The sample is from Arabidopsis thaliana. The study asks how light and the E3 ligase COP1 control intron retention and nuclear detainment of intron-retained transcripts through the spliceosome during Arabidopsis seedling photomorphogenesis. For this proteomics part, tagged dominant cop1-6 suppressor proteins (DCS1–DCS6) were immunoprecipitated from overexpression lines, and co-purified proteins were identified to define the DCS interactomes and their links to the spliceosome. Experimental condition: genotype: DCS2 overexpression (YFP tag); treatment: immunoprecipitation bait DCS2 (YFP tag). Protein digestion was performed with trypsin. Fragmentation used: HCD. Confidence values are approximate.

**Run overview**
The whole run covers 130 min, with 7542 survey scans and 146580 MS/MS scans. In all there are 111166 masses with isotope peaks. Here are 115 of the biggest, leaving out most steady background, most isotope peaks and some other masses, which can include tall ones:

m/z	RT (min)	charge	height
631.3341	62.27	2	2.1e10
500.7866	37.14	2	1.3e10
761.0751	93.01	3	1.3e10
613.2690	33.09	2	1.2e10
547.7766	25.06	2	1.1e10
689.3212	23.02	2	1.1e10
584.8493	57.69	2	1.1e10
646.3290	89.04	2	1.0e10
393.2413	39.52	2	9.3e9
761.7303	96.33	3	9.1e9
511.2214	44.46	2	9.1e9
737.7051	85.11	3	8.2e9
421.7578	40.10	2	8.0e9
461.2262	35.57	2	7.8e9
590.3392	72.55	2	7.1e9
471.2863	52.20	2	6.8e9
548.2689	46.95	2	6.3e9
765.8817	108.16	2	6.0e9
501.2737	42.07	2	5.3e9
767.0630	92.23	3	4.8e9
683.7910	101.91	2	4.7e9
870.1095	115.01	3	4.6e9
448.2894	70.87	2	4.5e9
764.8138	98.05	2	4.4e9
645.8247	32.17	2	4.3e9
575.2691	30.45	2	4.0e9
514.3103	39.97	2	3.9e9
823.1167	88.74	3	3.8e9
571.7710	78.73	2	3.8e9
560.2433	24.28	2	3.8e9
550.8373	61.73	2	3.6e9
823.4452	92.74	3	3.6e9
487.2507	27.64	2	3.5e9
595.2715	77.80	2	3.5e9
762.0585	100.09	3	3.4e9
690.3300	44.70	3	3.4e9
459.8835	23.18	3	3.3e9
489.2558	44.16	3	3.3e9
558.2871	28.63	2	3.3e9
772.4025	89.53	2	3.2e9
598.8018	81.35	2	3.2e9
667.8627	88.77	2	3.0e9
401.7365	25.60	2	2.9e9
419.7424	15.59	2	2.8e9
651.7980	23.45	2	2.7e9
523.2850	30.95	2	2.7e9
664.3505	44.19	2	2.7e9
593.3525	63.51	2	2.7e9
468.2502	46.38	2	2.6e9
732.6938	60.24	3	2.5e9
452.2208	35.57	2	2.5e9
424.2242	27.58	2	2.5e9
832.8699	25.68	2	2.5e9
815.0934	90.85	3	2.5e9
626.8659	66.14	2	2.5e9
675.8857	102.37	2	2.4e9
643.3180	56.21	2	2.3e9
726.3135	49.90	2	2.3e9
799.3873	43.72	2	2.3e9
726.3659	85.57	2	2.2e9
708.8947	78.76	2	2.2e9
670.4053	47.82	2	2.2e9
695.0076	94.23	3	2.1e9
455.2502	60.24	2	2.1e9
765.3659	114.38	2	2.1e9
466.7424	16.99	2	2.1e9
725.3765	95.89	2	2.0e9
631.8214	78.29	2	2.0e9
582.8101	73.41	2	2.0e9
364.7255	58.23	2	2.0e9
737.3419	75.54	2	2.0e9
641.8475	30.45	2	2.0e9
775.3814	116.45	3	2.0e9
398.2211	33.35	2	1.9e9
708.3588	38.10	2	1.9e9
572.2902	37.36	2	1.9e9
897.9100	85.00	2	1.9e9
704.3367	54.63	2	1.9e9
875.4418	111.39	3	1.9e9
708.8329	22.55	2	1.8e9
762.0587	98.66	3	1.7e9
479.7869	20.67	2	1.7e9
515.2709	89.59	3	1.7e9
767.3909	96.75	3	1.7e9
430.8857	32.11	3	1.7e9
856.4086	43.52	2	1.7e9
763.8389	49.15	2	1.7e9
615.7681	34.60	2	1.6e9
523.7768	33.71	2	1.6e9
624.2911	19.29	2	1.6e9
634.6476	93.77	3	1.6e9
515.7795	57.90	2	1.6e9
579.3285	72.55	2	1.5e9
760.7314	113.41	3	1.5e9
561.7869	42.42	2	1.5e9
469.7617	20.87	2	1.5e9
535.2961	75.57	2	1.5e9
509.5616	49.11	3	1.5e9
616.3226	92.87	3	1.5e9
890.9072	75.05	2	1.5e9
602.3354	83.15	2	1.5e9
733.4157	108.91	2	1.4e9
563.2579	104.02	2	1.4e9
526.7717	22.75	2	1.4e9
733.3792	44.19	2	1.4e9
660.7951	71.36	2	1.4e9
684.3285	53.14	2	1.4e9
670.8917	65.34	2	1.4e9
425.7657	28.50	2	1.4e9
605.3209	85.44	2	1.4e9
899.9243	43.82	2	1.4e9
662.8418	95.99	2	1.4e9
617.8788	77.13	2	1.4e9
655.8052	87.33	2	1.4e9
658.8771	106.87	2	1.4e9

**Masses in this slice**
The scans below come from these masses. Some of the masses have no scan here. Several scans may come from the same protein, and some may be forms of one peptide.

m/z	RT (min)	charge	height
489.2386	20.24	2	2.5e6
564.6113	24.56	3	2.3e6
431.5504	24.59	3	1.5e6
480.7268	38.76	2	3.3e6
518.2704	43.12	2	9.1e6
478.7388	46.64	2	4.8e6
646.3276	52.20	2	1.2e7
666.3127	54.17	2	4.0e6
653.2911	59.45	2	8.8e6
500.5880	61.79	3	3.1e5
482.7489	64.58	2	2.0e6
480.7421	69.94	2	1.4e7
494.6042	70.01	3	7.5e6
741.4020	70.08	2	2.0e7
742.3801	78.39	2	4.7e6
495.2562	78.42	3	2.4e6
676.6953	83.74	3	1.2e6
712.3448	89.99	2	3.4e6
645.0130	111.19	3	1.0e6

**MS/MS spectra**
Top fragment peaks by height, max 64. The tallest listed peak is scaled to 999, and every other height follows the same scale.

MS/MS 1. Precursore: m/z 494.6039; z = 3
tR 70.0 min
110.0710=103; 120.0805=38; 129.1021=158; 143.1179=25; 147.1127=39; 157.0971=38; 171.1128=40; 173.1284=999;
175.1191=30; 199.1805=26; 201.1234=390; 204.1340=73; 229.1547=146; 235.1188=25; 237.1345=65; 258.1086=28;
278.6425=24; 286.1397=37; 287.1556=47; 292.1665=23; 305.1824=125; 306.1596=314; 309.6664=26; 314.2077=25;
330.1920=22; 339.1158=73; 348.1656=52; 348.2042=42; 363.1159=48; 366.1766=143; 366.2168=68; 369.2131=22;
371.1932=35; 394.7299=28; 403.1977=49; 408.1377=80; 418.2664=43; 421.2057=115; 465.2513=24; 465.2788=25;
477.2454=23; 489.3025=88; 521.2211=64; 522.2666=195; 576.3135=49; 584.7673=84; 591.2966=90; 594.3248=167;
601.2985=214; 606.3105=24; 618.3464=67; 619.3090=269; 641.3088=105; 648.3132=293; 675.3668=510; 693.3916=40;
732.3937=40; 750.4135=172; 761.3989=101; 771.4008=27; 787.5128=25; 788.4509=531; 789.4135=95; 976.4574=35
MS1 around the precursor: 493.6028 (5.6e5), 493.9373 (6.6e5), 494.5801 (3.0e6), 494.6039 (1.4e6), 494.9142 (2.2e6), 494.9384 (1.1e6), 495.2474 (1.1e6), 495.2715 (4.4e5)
ID: KYEPTIGVEVHPL 0.99
Peak identities:
m/z 229.15: y_2+
m/z 366.22: y_3+
m/z 465.28: y_4+
m/z 594.32: y_5+
m/z 693.39: y_6+
m/z 750.41: y_7+
m/z 292.17: b_2+
m/z 421.21: b_3+
m/z 619.31: b_5+
m/z 732.39: b_6+
m/z 789.41: b_7+
m/z 348.20: y_3-H2O+
m/z 576.31: y_5-H2O+
m/z 403.20: b_3-H2O+
m/z 601.30: b_5-H2O+
m/z 771.40: b_7-H2O+
m/z 286.14: internal-GVE
m/z 348.17: internal-EVH-H2O
m/z 366.18: internal-EVH
m/z 369.21: internal-PTIG
m/z 110.07: H immonium

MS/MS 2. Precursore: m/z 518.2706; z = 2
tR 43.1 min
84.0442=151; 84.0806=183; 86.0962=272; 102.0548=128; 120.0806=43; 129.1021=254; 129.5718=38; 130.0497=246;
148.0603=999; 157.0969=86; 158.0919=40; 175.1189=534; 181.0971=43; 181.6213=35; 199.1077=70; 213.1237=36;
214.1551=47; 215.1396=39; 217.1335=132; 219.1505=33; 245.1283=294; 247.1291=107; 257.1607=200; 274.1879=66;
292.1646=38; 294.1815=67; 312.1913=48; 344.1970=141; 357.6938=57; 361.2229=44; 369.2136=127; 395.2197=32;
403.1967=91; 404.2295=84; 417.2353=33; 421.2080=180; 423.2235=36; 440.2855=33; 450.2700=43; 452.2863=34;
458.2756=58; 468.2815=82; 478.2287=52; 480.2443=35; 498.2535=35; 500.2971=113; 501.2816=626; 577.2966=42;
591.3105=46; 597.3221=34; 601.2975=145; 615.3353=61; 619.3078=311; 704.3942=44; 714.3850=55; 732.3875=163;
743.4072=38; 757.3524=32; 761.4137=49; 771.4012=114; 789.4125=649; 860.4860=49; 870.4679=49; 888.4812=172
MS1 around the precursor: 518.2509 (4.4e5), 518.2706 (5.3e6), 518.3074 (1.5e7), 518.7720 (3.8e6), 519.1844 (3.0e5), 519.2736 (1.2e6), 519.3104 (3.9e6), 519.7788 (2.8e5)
Against scan 1, this peptide measures about 446.26 Da lighter. The peaks in common include scan 1's b_2+, b_3+, b_5+, b_6+ and b_7+. Shifted by that mass: that scan's y_5+ to 148.06 (y_1+ here), y_6+ to 247.13 (y_2+ here).
ID: KYEPTIGVE 0.99
Peak identities:
m/z 148.06: y_1+
m/z 247.13: y_2+
m/z 417.24: y_4+
m/z 615.34: y_6+
m/z 292.16: b_2+
m/z 421.21: b_3+
m/z 619.31: b_5+
m/z 732.39: b_6+
m/z 789.41: b_7+
m/z 888.48: b_8+
m/z 130.05: y_1-H2O+
m/z 597.32: y_6-H2O+
m/z 403.20: b_3-H2O+
m/z 601.30: b_5-H2O+
m/z 714.39: b_6-H2O+
m/z 357.69: b_6-H2O++
m/z 771.40: b_7-H2O+
m/z 870.47: b_8-H2O+
m/z 591.31: a_5+
m/z 704.39: a_6+
m/z 761.41: a_7+
m/z 860.49: a_8+
m/z 129.10: internal-GV-CO
m/z 157.10: internal-GV
m/z 181.10: internal-PT-H2O
m/z 199.11: internal-PT
m/z 215.14: internal-TI
m/z 294.18: internal-PTI-H2O
m/z 312.19: internal-PTI
m/z 369.21: internal-PTIG
m/z 468.28: internal-PTIGV
m/z 84.04: E-H2O immonium
m/z 84.08: K-NH3 immonium
m/z 86.10: L/I immonium
m/z 102.05: E immonium

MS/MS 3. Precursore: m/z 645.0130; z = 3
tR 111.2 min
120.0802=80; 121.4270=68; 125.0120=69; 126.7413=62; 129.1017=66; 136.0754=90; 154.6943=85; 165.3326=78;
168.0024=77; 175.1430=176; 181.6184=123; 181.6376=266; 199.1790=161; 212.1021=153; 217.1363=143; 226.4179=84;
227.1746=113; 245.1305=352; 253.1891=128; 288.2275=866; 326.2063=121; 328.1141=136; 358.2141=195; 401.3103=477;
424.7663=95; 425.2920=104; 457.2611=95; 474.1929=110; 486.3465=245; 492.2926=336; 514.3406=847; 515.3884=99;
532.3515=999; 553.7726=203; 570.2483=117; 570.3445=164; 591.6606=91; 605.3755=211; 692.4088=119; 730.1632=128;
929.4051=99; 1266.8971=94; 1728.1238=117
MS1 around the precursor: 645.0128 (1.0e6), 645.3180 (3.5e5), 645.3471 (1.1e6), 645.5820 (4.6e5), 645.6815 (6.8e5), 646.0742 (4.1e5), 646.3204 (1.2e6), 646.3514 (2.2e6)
ID: LITELIGSPDDSSLGFLR 0.90
Peak identities:
m/z 492.29: y_4+
m/z 605.38: y_5+
m/z 692.41: y_6+
m/z 553.77: y_10++
m/z 227.17: b_2+
m/z 457.26: b_4+
m/z 570.34: b_5+
m/z 199.18: a_2+
m/z 120.08: F immonium

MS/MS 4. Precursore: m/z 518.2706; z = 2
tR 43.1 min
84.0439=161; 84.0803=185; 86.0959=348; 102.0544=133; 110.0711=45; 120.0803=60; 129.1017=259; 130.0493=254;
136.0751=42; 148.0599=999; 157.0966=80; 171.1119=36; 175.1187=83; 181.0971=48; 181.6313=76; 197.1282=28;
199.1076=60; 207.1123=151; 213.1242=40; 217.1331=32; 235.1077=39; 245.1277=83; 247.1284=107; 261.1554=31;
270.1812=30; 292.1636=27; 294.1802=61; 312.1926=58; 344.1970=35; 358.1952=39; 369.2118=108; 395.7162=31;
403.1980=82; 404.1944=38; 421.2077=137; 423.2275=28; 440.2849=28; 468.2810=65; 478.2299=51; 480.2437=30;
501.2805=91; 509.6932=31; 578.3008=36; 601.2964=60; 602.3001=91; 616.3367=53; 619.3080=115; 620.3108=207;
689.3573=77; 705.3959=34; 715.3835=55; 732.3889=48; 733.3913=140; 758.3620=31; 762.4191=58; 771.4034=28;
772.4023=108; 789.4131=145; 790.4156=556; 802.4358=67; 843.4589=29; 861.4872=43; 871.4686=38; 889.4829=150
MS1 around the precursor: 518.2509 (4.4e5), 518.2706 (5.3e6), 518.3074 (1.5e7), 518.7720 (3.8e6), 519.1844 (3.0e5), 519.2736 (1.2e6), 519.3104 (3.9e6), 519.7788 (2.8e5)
Same precursor as scan 2 and at about the same time. Recurring here: scan 2's b_2+, b_3+, b_5+, b_6+, b_7+, y_1+ and y_2+.
ID: KYEPTIGVE 0.99
Peak identities:
m/z 148.06: y_1+
m/z 247.13: y_2+
m/z 292.16: b_2+
m/z 421.21: b_3+
m/z 619.31: b_5+
m/z 732.39: b_6+
m/z 789.41: b_7+
m/z 130.05: y_1-H2O+
m/z 403.20: b_3-H2O+
m/z 601.30: b_5-H2O+
m/z 771.40: b_7-H2O+
m/z 270.18: internal-IGV
m/z 294.18: internal-PTI-H2O
m/z 312.19: internal-PTI
m/z 369.21: internal-PTIG
m/z 468.28: internal-PTIGV
m/z 84.04: E-H2O immonium
m/z 84.08: K-NH3 immonium
m/z 86.10: L/I immonium
m/z 102.05: E immonium
m/z 136.08: Y immonium

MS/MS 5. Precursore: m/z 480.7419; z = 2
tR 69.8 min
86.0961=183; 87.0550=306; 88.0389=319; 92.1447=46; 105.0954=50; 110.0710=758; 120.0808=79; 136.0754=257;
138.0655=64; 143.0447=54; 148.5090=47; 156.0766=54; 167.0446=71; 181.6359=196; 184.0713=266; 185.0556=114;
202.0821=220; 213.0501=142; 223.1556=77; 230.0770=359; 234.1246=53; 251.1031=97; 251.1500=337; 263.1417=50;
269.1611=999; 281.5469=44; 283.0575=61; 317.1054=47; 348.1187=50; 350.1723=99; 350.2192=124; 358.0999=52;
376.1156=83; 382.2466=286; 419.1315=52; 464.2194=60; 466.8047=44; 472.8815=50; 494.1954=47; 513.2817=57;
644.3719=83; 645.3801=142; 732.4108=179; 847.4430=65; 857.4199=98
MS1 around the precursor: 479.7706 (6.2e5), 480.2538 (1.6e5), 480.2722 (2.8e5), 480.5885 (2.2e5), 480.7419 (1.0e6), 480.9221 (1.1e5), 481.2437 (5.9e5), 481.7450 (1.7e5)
ID: NDSYVLHL 0.90
Peak identities:
m/z 269.16: y_2+
m/z 382.25: y_3+
m/z 644.37: y_5+
m/z 230.08: b_2+
m/z 317.11: b_3+
m/z 251.15: y_2-H2O+
m/z 213.05: b_2-NH3+
m/z 87.06: a_1+
m/z 202.08: a_2+
m/z 251.10: internal-SY
m/z 350.17: internal-SYV
m/z 350.22: internal-VLH
m/z 513.28: internal-YVLH
m/z 86.10: L/I immonium
m/z 88.04: D immonium
m/z 110.07: H immonium
m/z 136.08: Y immonium

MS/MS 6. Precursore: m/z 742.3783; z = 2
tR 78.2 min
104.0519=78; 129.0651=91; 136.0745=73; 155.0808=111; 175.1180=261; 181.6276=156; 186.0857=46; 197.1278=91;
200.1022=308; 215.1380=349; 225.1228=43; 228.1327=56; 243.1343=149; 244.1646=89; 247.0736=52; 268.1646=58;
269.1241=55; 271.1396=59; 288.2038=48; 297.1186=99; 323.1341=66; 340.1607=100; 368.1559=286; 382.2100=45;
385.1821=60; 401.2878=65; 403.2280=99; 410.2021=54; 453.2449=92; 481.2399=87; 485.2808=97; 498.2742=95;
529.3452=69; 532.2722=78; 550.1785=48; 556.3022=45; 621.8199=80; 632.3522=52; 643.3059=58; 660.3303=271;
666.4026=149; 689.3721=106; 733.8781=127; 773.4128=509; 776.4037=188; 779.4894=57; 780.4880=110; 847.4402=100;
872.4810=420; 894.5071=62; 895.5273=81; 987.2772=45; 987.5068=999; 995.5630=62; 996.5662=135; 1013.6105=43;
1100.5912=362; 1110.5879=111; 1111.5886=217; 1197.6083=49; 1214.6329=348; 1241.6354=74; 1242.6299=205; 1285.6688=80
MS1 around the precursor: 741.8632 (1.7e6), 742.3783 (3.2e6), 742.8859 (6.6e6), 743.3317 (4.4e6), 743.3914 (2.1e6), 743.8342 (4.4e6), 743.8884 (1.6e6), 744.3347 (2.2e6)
ID: ELMDTDLHQIIR 0.99
Peak identities:
m/z 175.12: y_1+
m/z 288.20: y_2+
m/z 401.29: y_3+
m/z 529.35: y_4+
m/z 666.40: y_5+
m/z 779.49: y_6+
m/z 894.51: y_7+
m/z 995.56: y_8+
m/z 1110.59: y_9+
m/z 1241.64: y_10+
m/z 243.13: b_2+
m/z 225.12: b_2-H2O+
m/z 215.14: a_2+
m/z 733.88: precursor-NH3++
m/z 104.05: M immonium

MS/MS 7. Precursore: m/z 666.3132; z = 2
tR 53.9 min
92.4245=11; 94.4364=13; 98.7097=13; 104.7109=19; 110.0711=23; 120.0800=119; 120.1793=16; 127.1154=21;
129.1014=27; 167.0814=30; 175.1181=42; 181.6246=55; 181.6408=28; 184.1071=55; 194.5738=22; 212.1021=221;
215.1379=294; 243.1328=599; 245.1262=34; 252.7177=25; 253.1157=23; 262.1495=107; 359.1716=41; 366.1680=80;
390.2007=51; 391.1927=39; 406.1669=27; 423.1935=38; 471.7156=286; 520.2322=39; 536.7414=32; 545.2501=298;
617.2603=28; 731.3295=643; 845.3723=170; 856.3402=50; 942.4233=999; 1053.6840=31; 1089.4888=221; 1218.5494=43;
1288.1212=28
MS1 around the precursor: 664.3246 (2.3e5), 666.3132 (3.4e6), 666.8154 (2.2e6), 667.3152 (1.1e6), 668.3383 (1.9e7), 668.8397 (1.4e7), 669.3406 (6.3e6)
ID: IEFPNPNEESR 0.99
Peak identities:
m/z 175.12: y_1+
m/z 262.15: y_2+
m/z 391.19: y_3+
m/z 520.23: y_4+
m/z 731.33: y_6+
m/z 366.17: y_6++
m/z 845.37: y_7+
m/z 423.19: y_7++
m/z 942.42: y_8+
m/z 471.72: y_8++
m/z 1089.49: y_9+
m/z 545.25: y_9++
m/z 243.13: b_2+
m/z 390.20: b_3+
m/z 245.13: y_2-NH3+
m/z 536.74: y_9-NH3++
m/z 215.14: a_2+
m/z 184.11: internal-PN-CO
m/z 212.10: internal-PN
m/z 359.17: internal-FPN
m/z 120.08: F immonium

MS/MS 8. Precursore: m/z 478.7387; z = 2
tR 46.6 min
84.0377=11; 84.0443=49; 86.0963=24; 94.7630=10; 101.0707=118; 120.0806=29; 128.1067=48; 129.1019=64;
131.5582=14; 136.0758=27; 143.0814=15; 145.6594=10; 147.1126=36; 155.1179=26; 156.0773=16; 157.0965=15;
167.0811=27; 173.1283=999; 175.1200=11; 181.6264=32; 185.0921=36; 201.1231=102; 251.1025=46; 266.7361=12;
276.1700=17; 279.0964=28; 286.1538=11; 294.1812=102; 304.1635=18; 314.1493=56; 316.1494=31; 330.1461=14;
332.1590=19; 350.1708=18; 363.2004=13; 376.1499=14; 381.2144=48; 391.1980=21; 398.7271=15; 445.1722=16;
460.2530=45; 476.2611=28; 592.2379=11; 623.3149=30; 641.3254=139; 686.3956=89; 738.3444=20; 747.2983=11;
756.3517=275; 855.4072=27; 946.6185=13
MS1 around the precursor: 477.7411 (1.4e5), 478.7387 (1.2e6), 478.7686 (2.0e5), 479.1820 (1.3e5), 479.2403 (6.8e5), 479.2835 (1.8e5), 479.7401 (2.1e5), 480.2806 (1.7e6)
ID: TVDYPSFK 0.98
Peak identities:
m/z 147.11: y_1+
m/z 294.18: y_2+
m/z 381.21: y_3+
m/z 641.33: y_5+
m/z 756.35: y_6+
m/z 201.12: b_2+
m/z 316.15: b_3+
m/z 129.10: y_1-H2O+
m/z 276.17: y_2-H2O+
m/z 363.20: y_3-H2O+
m/z 460.25: y_4-H2O+
m/z 623.31: y_5-H2O+
m/z 738.34: y_6-H2O+
m/z 173.13: a_2+
m/z 157.10: internal-PS-CO
m/z 167.08: internal-PS-H2O
m/z 185.09: internal-PS
m/z 251.10: internal-DY-CO
m/z 279.10: internal-DY
m/z 314.15: internal-PSF-H2O
m/z 332.16: internal-PSF
m/z 376.15: internal-DYP
m/z 120.08: F immonium
m/z 136.08: Y immonium

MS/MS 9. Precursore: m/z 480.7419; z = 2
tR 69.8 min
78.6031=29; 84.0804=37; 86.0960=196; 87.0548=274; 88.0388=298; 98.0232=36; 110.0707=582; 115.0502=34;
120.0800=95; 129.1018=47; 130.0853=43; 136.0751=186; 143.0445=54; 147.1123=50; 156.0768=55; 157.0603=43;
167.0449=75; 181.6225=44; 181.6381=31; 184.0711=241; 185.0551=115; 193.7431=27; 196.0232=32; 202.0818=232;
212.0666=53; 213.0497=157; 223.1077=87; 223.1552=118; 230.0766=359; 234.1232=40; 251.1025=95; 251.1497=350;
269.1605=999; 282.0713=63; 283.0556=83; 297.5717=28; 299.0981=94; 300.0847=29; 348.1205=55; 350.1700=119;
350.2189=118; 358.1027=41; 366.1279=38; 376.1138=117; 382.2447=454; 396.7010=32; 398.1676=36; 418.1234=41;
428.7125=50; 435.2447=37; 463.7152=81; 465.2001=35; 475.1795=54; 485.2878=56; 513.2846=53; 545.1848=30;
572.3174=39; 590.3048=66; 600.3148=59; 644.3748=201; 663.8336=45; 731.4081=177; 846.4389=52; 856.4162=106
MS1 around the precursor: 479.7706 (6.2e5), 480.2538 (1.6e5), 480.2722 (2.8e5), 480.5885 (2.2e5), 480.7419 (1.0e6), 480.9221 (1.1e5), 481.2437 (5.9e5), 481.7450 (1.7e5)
Same precursor as scan 5 and at about the same time. Shared peaks include that scan's b_2+, y_2+, y_3+ and y_5+.
ID: NDSYVLHL 0.98
Peak identities:
m/z 269.16: y_2+
m/z 382.24: y_3+
m/z 644.37: y_5+
m/z 731.41: y_6+
m/z 846.44: y_7+
m/z 230.08: b_2+
m/z 251.15: y_2-H2O+
m/z 212.07: b_2-H2O+
m/z 213.05: b_2-NH3+
m/z 299.10: b_3-H2O+
m/z 300.08: b_3-NH3+
m/z 87.05: a_1+
m/z 202.08: a_2+
m/z 223.11: internal-SY-CO
m/z 251.10: internal-SY
m/z 348.12: internal-DSY-H2O
m/z 350.17: internal-SYV
m/z 350.22: internal-VLH
m/z 366.13: internal-DSY
m/z 465.20: internal-DSYV
m/z 513.28: internal-YVLH
m/z 86.10: L/I immonium
m/z 88.04: D immonium
m/z 110.07: H immonium
m/z 136.08: Y immonium

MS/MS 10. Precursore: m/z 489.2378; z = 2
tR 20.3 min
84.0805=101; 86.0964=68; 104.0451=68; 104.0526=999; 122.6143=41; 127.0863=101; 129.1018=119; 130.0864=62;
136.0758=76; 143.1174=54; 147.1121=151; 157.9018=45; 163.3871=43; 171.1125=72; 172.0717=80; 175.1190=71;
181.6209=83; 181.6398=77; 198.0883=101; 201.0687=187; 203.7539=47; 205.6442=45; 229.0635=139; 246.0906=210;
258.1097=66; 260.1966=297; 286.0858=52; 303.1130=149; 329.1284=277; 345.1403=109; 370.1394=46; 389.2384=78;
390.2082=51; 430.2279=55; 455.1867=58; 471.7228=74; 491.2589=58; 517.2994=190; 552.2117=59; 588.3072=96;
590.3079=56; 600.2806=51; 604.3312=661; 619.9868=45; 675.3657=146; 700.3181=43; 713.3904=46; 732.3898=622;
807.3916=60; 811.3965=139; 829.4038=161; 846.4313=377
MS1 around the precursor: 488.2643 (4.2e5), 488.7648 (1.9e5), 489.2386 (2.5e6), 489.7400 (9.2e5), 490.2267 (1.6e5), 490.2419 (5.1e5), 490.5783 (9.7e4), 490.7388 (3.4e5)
ID: MNGASGAELK 0.99
Peak identities:
m/z 147.11: y_1+
m/z 260.20: y_2+
m/z 389.24: y_3+
m/z 517.30: y_5+
m/z 604.33: y_6+
m/z 675.37: y_7+
m/z 732.39: y_8+
m/z 846.43: y_9+
m/z 246.09: b_2+
m/z 303.11: b_3+
m/z 129.10: y_1-H2O+
m/z 130.09: y_1-NH3+
m/z 829.40: y_9-NH3+
m/z 229.06: b_2-NH3+
m/z 286.09: b_3-NH3+
m/z 172.07: internal-NG
m/z 258.11: internal-GAE
m/z 345.14: internal-SGAE
m/z 84.08: K-NH3 immonium
m/z 86.10: L/I immonium
m/z 104.05: M immonium

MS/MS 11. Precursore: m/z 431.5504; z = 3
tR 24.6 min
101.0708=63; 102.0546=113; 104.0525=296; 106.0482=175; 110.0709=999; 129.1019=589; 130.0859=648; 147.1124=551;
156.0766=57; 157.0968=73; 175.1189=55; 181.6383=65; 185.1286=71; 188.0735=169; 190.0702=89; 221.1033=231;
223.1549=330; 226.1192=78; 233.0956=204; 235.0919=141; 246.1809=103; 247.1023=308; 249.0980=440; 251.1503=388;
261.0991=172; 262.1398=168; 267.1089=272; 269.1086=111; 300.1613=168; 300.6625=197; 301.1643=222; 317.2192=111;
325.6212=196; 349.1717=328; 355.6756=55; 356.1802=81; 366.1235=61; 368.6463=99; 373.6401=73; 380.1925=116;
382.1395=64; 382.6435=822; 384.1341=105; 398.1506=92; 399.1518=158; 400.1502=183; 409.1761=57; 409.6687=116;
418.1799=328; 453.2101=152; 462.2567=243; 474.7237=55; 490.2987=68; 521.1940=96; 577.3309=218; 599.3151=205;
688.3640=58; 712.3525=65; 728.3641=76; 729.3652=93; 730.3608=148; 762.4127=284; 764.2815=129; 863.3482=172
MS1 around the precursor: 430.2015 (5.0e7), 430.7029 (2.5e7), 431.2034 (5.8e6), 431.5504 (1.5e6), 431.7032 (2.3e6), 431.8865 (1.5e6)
ID: HMDHENVIAVK 0.99
Peak identities:
m/z 147.11: y_1+
m/z 246.18: y_2+
m/z 317.22: y_3+
m/z 269.11: b_2+
m/z 384.13: b_3+
m/z 521.19: b_4+
m/z 261.10: b_4++
m/z 325.62: b_5++
m/z 764.28: b_6+
m/z 382.64: b_6++
m/z 863.35: b_7+
m/z 129.10: y_1-H2O+
m/z 130.09: y_1-NH3+
m/z 366.12: b_3-H2O+
m/z 373.64: b_6-H2O++
m/z 382.14: internal-DHE
m/z 102.05: E immonium
m/z 104.05: M immonium
m/z 110.07: H immonium

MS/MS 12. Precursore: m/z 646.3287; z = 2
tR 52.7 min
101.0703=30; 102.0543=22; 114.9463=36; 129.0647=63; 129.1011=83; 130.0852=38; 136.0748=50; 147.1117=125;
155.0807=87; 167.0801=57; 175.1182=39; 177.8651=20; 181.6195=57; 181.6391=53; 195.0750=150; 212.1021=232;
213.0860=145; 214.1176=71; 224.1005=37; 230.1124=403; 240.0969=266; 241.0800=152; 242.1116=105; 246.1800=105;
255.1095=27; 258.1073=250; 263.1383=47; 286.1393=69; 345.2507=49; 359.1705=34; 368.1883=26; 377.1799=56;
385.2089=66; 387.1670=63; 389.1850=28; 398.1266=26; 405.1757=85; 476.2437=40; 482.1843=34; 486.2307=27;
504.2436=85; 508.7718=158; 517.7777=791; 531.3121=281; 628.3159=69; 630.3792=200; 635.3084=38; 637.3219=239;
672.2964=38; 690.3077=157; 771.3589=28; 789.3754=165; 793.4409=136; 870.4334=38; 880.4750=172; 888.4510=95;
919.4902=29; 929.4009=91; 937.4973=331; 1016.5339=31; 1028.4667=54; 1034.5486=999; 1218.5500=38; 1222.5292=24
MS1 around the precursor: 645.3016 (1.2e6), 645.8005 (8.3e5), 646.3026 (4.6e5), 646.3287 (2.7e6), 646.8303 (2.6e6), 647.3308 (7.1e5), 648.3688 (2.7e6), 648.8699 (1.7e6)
ID: QEPGSYVGEVVK 0.99
Peak identities:
m/z 147.11: y_1+
m/z 246.18: y_2+
m/z 345.25: y_3+
m/z 531.31: y_5+
m/z 630.38: y_6+
m/z 793.44: y_7+
m/z 880.48: y_8+
m/z 937.50: y_9+
m/z 1034.55: y_10+
m/z 517.78: y_10++
m/z 258.11: b_2+
m/z 129.10: y_1-H2O+
m/z 130.09: y_1-NH3+
m/z 919.49: y_9-H2O+
m/z 1016.53: y_10-H2O+
m/z 508.77: y_10-H2O++
m/z 240.10: b_2-H2O+
m/z 241.08: b_2-NH3+
m/z 482.18: b_5-NH3+
m/z 929.40: b_9-H2O+
m/z 1028.47: b_10-H2O+
m/z 101.07: a_1+
m/z 230.11: a_2+
m/z 637.32: precursor-H2O++
m/z 155.08: internal-PG
m/z 224.10: internal-PGS-H2O
m/z 242.11: internal-PGS
m/z 263.14: internal-YV
m/z 286.14: internal-VGE
m/z 385.21: internal-VGEV
m/z 405.18: internal-PGSY
m/z 504.24: internal-PGSYV
m/z 102.05: E immonium
m/z 136.07: Y immonium

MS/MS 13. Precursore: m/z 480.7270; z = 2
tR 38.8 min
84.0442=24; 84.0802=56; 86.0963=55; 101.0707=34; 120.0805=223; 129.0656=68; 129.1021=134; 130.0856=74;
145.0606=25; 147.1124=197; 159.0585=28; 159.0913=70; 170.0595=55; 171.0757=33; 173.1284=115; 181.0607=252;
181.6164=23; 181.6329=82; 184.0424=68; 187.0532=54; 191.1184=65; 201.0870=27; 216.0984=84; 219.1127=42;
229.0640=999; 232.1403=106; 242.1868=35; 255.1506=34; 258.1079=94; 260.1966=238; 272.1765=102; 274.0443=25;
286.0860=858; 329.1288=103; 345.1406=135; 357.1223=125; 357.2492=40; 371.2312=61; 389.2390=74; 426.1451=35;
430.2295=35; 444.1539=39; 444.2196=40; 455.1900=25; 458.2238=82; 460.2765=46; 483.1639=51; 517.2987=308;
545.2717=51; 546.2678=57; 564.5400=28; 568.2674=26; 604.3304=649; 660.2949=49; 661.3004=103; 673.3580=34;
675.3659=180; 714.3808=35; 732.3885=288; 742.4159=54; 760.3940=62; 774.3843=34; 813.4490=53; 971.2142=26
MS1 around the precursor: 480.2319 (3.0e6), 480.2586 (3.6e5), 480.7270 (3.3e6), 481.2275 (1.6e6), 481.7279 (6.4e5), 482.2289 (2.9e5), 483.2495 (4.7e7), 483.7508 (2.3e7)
Relative to scan 10, this peptide measures about 17.02 Da lighter. Recurring here: that scan's y_1+, y_2+, y_3+, y_5+, y_6+, y_7+ and y_8+. Shifted by that mass: scan 10's b_2+ to 229.06, b_3+ to 286.09.
ID: MN[Ammonia-loss]GASGAELK 0.70
Peak identities:
m/z 147.11: y_1+
m/z 260.20: y_2+
m/z 389.24: y_3+
m/z 460.28: y_4+
m/z 517.30: y_5+
m/z 604.33: y_6+
m/z 675.37: y_7+
m/z 732.39: y_8+
m/z 229.06: b_2+
m/z 286.09: b_3+
m/z 357.12: b_4+
m/z 444.15: b_5+
m/z 129.10: y_1-H2O+
m/z 130.09: y_1-NH3+
m/z 242.19: y_2-H2O+
m/z 371.23: y_3-H2O+
m/z 714.38: y_8-H2O+
m/z 426.15: b_5-H2O+
m/z 483.16: b_6-H2O+
m/z 329.13: a_4+
m/z 101.07: internal-GA-CO
m/z 129.07: internal-GA
m/z 145.06: internal-SG
m/z 201.09: internal-AE
m/z 216.10: internal-GAS
m/z 258.11: internal-GAE
m/z 345.14: internal-SGAE
m/z 84.04: E-H2O immonium
m/z 84.08: K-NH3 immonium
m/z 86.10: L/I immonium

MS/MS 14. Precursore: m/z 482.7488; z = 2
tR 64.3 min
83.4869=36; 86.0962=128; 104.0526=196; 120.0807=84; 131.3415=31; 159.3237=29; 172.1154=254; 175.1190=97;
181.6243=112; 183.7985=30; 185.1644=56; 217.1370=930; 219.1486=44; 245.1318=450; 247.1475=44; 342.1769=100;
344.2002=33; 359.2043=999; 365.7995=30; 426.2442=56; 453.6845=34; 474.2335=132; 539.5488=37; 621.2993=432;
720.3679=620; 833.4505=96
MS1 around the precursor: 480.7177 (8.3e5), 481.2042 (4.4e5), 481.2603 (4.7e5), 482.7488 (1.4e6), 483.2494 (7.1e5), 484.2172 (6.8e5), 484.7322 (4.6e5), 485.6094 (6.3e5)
ID: MLVFDPSR 0.99
Peak identities:
m/z 175.12: y_1+
m/z 359.20: y_3+
m/z 474.23: y_4+
m/z 621.30: y_5+
m/z 720.37: y_6+
m/z 833.45: y_7+
m/z 245.13: b_2+
m/z 344.20: b_3+
m/z 342.18: y_3-NH3+
m/z 217.14: a_2+
m/z 86.10: L/I immonium
m/z 104.05: M immonium
m/z 120.08: F immonium

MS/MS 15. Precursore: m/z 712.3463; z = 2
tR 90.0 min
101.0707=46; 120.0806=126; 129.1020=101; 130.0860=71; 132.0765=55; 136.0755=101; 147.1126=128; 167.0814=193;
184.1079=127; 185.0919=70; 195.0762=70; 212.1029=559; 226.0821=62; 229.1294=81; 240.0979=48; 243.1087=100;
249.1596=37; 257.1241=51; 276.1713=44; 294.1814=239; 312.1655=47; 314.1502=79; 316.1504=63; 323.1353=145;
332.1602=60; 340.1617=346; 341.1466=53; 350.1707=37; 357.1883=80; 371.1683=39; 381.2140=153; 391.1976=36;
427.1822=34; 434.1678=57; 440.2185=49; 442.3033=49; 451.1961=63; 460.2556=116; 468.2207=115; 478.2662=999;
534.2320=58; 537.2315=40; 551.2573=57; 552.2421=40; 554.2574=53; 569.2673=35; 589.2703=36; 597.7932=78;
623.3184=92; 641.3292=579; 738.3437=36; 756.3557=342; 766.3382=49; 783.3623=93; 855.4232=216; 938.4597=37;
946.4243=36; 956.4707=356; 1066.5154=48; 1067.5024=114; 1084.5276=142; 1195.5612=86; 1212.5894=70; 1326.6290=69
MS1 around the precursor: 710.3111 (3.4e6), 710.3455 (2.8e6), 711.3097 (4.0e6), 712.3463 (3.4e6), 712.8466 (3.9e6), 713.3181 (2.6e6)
Relative to scan 8, the neutral mass is about 467.22 Da heavier. Recurring here: that scan's y_1+, y_2+, y_3+, y_5+ and y_6+. Shifted by that mass: scan 8's b_3+ to 783.36 (b_7+ here).
ID: PNQQTVDYPSFK 0.99
Peak identities:
m/z 147.11: y_1+
m/z 294.18: y_2+
m/z 381.21: y_3+
m/z 478.27: y_4+
m/z 641.33: y_5+
m/z 756.36: y_6+
m/z 855.42: y_7+
m/z 956.47: y_8+
m/z 1084.53: y_9+
m/z 1212.59: y_10+
m/z 1326.63: y_11+
m/z 212.10: b_2+
m/z 340.16: b_3+
m/z 468.22: b_4+
m/z 569.27: b_5+
m/z 783.36: b_7+
m/z 946.42: b_8+
m/z 129.10: y_1-H2O+
m/z 130.09: y_1-NH3+
m/z 276.17: y_2-H2O+
m/z 460.26: y_4-H2O+
m/z 623.32: y_5-H2O+
m/z 738.34: y_6-H2O+
m/z 938.46: y_8-H2O+
m/z 1066.52: y_9-H2O+
m/z 1067.50: y_9-NH3+
m/z 1195.56: y_10-NH3+
m/z 597.79: y_10-H2O++
m/z 195.08: b_2-NH3+
m/z 323.14: b_3-NH3+
m/z 451.20: b_4-NH3+
m/z 551.26: b_5-H2O+
m/z 552.24: b_5-NH3+
m/z 766.34: b_7-NH3+
m/z 184.11: a_2+
m/z 312.17: a_3+
m/z 167.08: internal-PS-H2O
m/z 185.09: internal-PS
m/z 229.13: internal-QQ-CO
m/z 243.11: internal-NQ
m/z 257.12: internal-QQ
m/z 314.15: internal-PSF-H2O
m/z 316.15: internal-TVD
m/z 332.16: internal-PSF
m/z 371.17: internal-NQQ
m/z 101.07: Q immonium
m/z 120.08: F immonium
m/z 136.08: Y immonium

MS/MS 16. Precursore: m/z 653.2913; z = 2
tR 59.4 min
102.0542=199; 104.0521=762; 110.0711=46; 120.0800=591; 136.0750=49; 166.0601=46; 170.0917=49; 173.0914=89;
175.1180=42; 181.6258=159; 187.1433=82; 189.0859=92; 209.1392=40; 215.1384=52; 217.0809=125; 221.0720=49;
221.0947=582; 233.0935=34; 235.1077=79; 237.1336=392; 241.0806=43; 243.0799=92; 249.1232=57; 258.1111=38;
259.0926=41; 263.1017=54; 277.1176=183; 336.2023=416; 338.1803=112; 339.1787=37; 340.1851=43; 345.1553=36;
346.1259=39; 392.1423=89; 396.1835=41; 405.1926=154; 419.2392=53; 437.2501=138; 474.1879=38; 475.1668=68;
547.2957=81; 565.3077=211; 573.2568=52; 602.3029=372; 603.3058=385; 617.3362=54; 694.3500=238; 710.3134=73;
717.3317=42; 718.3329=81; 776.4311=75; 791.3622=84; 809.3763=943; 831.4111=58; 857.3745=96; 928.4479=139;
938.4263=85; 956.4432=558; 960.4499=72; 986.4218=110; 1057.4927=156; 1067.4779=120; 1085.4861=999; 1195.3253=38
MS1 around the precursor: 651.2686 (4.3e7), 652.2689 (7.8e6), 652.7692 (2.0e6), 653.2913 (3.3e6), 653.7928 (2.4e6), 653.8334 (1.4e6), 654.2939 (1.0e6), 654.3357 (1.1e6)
ID: VHVTQEDFEMA 0.99
Peak identities:
m/z 221.09: y_2+
m/z 237.13: b_2+
m/z 336.20: b_3+
m/z 437.25: b_4+
m/z 565.31: b_5+
m/z 694.35: b_6+
m/z 809.38: b_7+
m/z 405.19: b_7++
m/z 956.44: b_8+
m/z 1085.49: b_9+
m/z 419.24: b_4-H2O+
m/z 547.30: b_5-H2O+
m/z 791.36: b_7-H2O+
m/z 396.18: b_7-H2O++
m/z 938.43: b_8-H2O+
m/z 1067.48: b_9-H2O+
m/z 209.14: a_2+
m/z 928.45: a_8+
m/z 1057.49: a_9+
m/z 235.11: internal-DF-CO
m/z 249.12: internal-FE-CO
m/z 263.10: internal-DF
m/z 277.12: internal-FE
m/z 338.18: internal-HVT
m/z 392.14: internal-EDF
m/z 102.05: E immonium
m/z 104.05: M immonium
m/z 110.07: H immonium
m/z 120.08: F immonium

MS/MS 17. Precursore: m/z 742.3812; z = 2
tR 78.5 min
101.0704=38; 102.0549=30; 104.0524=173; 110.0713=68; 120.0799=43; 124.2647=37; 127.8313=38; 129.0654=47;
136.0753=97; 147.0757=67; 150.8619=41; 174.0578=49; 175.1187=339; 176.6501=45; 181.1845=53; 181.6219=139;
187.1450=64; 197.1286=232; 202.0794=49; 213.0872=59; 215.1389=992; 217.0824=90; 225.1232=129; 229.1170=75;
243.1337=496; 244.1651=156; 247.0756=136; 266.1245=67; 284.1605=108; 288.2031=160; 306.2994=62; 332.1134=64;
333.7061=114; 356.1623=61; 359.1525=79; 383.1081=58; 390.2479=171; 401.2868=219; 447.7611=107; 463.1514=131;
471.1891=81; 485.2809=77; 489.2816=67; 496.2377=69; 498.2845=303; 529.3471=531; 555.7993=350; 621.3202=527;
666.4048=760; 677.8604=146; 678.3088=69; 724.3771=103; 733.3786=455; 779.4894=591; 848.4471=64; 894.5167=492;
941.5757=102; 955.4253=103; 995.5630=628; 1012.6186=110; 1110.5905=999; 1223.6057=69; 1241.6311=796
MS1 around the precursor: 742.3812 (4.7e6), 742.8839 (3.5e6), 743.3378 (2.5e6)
The same precursor as scan 6 and at about the same time. Recurring here: that scan's y_3+, y_4+, y_5+, y_6+, y_7+, y_8+, y_9+ and y_10+.
ID: ELMDTDLHQIIR 0.99
Peak identities:
m/z 175.12: y_1+
m/z 288.20: y_2+
m/z 401.29: y_3+
m/z 529.35: y_4+
m/z 666.40: y_5+
m/z 779.49: y_6+
m/z 390.25: y_6++
m/z 894.52: y_7+
m/z 447.76: y_7++
m/z 995.56: y_8+
m/z 498.28: y_8++
m/z 1110.59: y_9+
m/z 555.80: y_9++
m/z 1241.63: y_10+
m/z 621.32: y_10++
m/z 677.86: y_11++
m/z 243.13: b_2+
m/z 955.43: b_8+
m/z 489.28: y_8-H2O++
m/z 225.12: b_2-H2O+
m/z 356.16: b_3-H2O+
m/z 471.19: b_4-H2O+
m/z 102.05: a_1+
m/z 215.14: a_2+
m/z 733.38: precursor-H2O++
m/z 217.08: internal-DT
m/z 229.12: internal-DL
m/z 247.08: internal-MD
m/z 266.12: internal-HQ
m/z 463.15: internal-MDTD
m/z 101.07: Q immonium
m/z 104.05: M immonium
m/z 110.07: H immonium

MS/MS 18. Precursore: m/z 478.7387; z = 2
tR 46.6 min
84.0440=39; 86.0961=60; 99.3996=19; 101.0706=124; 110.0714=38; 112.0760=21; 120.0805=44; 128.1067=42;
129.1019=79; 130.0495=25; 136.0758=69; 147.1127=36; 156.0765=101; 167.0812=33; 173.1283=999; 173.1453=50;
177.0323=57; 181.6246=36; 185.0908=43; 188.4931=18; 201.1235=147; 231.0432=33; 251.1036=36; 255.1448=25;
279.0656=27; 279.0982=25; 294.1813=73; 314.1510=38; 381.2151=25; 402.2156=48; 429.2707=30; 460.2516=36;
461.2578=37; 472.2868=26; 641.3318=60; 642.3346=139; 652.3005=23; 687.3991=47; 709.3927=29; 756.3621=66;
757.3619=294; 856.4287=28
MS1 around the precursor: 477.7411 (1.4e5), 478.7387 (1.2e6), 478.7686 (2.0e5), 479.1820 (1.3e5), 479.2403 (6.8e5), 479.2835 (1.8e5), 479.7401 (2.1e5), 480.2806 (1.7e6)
The same precursor as scan 8 and at about the same time. Shared peaks include scan 8's b_2+, y_1+, y_2+, y_3+, y_5+ and y_6+.
ID: TVDYPSFK 0.98
Peak identities:
m/z 147.11: y_1+
m/z 294.18: y_2+
m/z 381.22: y_3+
m/z 641.33: y_5+
m/z 756.36: y_6+
m/z 201.12: b_2+
m/z 129.10: y_1-H2O+
m/z 460.25: y_4-H2O+
m/z 173.13: a_2+
m/z 167.08: internal-PS-H2O
m/z 185.09: internal-PS
m/z 251.10: internal-DY-CO
m/z 279.10: internal-DY
m/z 120.08: F immonium
m/z 136.08: Y immonium

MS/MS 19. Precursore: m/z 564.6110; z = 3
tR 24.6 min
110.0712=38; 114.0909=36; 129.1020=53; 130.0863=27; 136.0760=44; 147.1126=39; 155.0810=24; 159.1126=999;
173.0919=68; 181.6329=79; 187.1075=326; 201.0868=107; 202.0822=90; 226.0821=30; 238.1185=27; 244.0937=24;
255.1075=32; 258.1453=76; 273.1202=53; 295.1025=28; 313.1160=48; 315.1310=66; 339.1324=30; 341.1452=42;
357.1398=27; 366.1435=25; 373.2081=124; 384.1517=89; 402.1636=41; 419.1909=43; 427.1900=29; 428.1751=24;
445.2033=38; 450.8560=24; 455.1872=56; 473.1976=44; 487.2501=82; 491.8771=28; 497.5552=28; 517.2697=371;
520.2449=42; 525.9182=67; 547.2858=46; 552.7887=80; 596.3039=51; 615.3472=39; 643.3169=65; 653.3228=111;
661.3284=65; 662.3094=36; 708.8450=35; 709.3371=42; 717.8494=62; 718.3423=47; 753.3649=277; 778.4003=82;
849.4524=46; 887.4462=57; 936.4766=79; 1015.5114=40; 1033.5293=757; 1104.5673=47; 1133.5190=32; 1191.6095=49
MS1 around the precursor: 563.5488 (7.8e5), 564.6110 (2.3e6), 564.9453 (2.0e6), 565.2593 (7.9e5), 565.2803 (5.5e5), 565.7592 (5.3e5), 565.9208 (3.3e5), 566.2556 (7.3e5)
ID: SVAENSAPSAYKNPEK 0.99
Peak identities:
m/z 147.11: y_1+
m/z 373.21: y_3+
m/z 487.25: y_4+
m/z 615.35: y_5+
m/z 778.40: y_6+
m/z 849.45: y_7+
m/z 936.48: y_8+
m/z 1033.53: y_9+
m/z 517.27: y_9++
m/z 1104.57: y_10+
m/z 552.79: y_10++
m/z 1191.61: y_11+
m/z 596.30: y_11++
m/z 653.32: y_12++
m/z 717.85: y_13++
m/z 753.36: y_14++
m/z 187.11: b_2+
m/z 258.15: b_3+
m/z 708.85: b_14++
m/z 129.10: y_1-H2O+
m/z 130.09: y_1-NH3+
m/z 1015.51: y_9-H2O+
m/z 709.34: y_13-NH3++
m/z 159.11: a_2+
m/z 173.09: internal-AE-CO
m/z 201.09: internal-AE
m/z 202.08: internal-NS
m/z 226.08: internal-EN-H2O
m/z 244.09: internal-EN
m/z 255.11: internal-NSA-H2O
m/z 273.12: internal-NSA
m/z 315.13: internal-AEN
m/z 341.15: internal-NPE
m/z 402.16: internal-AENS
m/z 419.19: internal-PSAY
m/z 547.29: internal-PSAYK
m/z 661.33: internal-PSAYKN
m/z 136.08: Y immonium

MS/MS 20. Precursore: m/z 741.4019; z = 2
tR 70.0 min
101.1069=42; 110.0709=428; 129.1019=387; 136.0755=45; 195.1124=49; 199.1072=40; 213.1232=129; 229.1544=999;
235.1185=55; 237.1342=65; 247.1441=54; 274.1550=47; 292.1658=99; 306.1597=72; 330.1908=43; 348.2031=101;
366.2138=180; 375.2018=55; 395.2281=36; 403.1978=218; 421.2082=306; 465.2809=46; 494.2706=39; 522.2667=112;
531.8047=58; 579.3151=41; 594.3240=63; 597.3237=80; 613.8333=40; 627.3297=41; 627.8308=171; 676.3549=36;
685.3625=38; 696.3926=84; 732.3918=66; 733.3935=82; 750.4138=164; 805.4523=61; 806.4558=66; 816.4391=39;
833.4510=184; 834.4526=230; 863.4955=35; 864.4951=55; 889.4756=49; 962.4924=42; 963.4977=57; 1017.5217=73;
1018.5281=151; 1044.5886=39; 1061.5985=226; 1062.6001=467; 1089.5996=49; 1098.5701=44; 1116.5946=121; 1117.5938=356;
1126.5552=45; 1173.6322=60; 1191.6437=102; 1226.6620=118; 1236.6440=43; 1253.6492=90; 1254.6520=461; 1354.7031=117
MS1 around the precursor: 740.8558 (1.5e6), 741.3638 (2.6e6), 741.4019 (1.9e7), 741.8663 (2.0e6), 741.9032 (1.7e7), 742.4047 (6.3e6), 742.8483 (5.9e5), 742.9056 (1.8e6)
The same neutral mass as scan 1, at another charge and at about the same time. The peaks in common include that scan's b_2+, b_3+, b_6+, y_2+, y_3+, y_4+, y_5+ and y_7+.
ID: KYEPTIGVEVHPL 0.99
Peak identities:
m/z 229.15: y_2+
m/z 366.21: y_3+
m/z 465.28: y_4+
m/z 594.32: y_5+
m/z 750.41: y_7+
m/z 863.50: y_8+
m/z 1061.60: y_10+
m/z 292.17: b_2+
m/z 421.21: b_3+
m/z 732.39: b_6+
m/z 1017.52: b_9+
m/z 1116.59: b_10+
m/z 1253.65: b_11+
m/z 627.33: b_11++
m/z 348.20: y_3-H2O+
m/z 274.16: b_2-H2O+
m/z 403.20: b_3-H2O+
m/z 101.11: a_1+
m/z 199.11: internal-PT
m/z 235.12: internal-HP
m/z 237.13: internal-VH
m/z 597.32: internal-PTIGVE
m/z 110.07: H immonium
m/z 136.08: Y immonium

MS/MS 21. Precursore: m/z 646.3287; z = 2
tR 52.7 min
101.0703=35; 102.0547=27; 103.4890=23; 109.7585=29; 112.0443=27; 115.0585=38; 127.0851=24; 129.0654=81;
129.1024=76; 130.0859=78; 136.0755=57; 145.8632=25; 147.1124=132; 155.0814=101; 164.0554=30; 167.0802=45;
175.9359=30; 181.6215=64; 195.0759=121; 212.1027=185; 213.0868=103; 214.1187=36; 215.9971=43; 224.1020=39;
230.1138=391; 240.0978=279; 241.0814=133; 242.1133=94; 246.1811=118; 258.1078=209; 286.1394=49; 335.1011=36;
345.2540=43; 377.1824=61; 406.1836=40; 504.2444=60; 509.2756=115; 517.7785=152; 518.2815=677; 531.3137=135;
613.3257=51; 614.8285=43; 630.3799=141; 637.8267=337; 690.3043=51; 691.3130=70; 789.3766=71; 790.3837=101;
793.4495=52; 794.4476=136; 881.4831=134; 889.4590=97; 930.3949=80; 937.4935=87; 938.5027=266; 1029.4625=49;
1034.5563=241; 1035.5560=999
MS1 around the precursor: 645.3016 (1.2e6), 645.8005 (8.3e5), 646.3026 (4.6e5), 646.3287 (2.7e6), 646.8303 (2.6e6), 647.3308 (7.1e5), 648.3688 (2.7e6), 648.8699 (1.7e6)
The same precursor as scan 12 and at about the same time. Shared peaks include that scan's y_2+, y_3+, y_5+, y_6+, y_7+, y_9+, y_10+ and y_10++.
ID: QEPGSYVGEVVK 0.99
Peak identities:
m/z 147.11: y_1+
m/z 246.18: y_2+
m/z 345.25: y_3+
m/z 531.31: y_5+
m/z 630.38: y_6+
m/z 793.45: y_7+
m/z 937.49: y_9+
m/z 1034.56: y_10+
m/z 517.78: y_10++
m/z 258.11: b_2+
m/z 129.10: y_1-H2O+
m/z 130.09: y_1-NH3+
m/z 240.10: b_2-H2O+
m/z 241.08: b_2-NH3+
m/z 1029.46: b_10-NH3+
m/z 101.07: a_1+
m/z 230.11: a_2+
m/z 127.09: internal-PG-CO
m/z 155.08: internal-PG
m/z 224.10: internal-PGS-H2O
m/z 242.11: internal-PGS
m/z 286.14: internal-VGE
m/z 504.24: internal-PGSYV
m/z 102.05: E immonium
m/z 136.08: Y immonium

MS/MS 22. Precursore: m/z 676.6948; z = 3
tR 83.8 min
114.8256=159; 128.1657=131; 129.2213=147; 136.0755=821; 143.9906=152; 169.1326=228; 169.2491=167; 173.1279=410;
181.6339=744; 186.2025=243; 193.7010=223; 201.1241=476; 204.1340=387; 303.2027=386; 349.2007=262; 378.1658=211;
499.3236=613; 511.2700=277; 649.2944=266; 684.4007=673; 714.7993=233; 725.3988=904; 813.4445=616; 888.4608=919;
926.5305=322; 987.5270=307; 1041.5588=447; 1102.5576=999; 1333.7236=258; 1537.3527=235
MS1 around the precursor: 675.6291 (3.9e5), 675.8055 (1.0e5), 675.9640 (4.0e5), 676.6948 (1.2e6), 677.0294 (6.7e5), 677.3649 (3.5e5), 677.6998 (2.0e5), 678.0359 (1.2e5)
ID: SIGRDPVYVDLEANPVVGK 0.99
Peak identities:
m/z 204.13: y_2+
m/z 303.20: y_3+
m/z 499.32: y_5+
m/z 684.40: y_7+
m/z 813.44: y_8+
m/z 926.53: y_9+
m/z 1041.56: y_10+
m/z 201.12: b_2+
m/z 725.40: b_7+
m/z 888.46: b_8+
m/z 987.53: b_9+
m/z 1102.56: b_10+
m/z 511.27: b_5-H2O+
m/z 173.13: a_2+
m/z 378.17: internal-YVD
m/z 136.08: Y immonium

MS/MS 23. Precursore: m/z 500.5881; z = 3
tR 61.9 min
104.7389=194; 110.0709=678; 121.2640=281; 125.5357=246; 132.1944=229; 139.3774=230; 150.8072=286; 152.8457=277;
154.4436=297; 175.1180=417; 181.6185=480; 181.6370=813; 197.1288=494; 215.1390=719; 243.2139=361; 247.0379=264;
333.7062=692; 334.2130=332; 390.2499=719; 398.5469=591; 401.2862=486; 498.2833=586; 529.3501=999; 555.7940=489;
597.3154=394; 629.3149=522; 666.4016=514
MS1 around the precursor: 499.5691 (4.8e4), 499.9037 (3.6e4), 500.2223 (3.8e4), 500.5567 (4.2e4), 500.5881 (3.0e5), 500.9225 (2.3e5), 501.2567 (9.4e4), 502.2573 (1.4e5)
Against scan 17, this peptide measures about 15.99 Da heavier. Recurring here: that scan's y_1+, y_3+, y_4+, y_5+, y_6++, y_8++ and y_9++. Moved by the same mass, divided by the ion's charge: that scan's y_10++ to 629.31.
ID: ELM[Oxidation]DTDLHQIIR 0.99
Peak identities:
m/z 175.12: y_1+
m/z 401.29: y_3+
m/z 529.35: y_4+
m/z 666.40: y_5+
m/z 333.71: y_5++
m/z 390.25: y_6++
m/z 498.28: y_8++
m/z 555.79: y_9++
m/z 629.31: y_10++
m/z 597.32: y_10-CH4SO++
m/z 215.14: a_2+
m/z 110.07: H immonium

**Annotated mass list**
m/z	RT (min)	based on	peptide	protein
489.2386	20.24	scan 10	MNGASGAELK	hypothetical protein (A0A7G2FBV7) (or a close relative)
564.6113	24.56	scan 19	SVAENSAPSAYKNPEK	hypothetical protein (A0A7G2DVQ6)
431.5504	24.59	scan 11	HMDHENVIAVK	MPK4
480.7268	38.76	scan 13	MN[Ammonia-loss]GASGAELK (uncertain)	hypothetical protein (A0A7G2FBV7) (or a close relative), if the peptide is right
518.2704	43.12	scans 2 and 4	KYEPTIGVE	hypothetical protein (A0A7G2FBV7) (or a close relative)
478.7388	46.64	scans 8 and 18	TVDYPSFK	hypothetical protein (A0A7G2FBV7) (or a close relative)
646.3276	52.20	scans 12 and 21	QEPGSYVGEVVK	hypothetical protein (A0A7G2FBV7) (or a close relative)
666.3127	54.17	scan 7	IEFPNPNEESR	hypothetical protein (A0A7G2FBV7) (or a close relative)
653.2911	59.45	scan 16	VHVTQEDFEMA	hypothetical protein (A0A7G2FBV7) (or a close relative)
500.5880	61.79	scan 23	ELM[Oxidation]DTDLHQIIR	MPK4 (or a close relative)
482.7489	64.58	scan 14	MLVFDPSR	MPK4
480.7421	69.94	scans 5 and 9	NDSYVLHL	hypothetical protein (A0A7G2FBV7) (or a close relative)
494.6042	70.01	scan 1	KYEPTIGVEVHPL	hypothetical protein (A0A7G2FBV7) (or a close relative)
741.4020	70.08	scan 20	KYEPTIGVEVHPL	hypothetical protein (A0A7G2FBV7) (or a close relative)
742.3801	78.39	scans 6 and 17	ELMDTDLHQIIR	MPK4 (or a close relative)
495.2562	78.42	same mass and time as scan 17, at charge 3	ELMDTDLHQIIR	MPK4 (or a close relative)
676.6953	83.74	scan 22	SIGRDPVYVDLEANPVVGK	hypothetical protein (A0A7G2DVQ6)
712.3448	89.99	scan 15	PNQQTVDYPSFK	hypothetical protein (A0A7G2FBV7) (or a close relative)
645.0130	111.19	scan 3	LITELIGSPDDSSLGFLR	MPK4 (or a close relative)

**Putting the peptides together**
- Scans 1, 2, 4, 5, 7, 8, 9, 10, 12, 15, 16, 18, 20 and 21: 9 peptides of hypothetical protein (AT9943_LOCUS19623, A0A7G2FBV7). These scans cover residues 79-90, 130-137, 307-317, 343-352, 368-378, 403-414 and 440-452 of its 620 residues. Each could also come from a close relative. Scan 13 may belong here too.
- Scans 3, 6, 11, 14, 17 and 23: 4 peptides of Mitogen-activated protein kinase 4 (MPK4, Q39024). These scans cover residues 96-106, 125-136, 255-272 and 309-316 of its 376 residues. 2 of the peptides could also come from a close relative.
- Scans 19 and 22: 2 peptides of hypothetical protein (AT9943_LOCUS3190, A0A7G2DVQ6). These scans cover residues 167-185 and 241-256 of its 320 residues.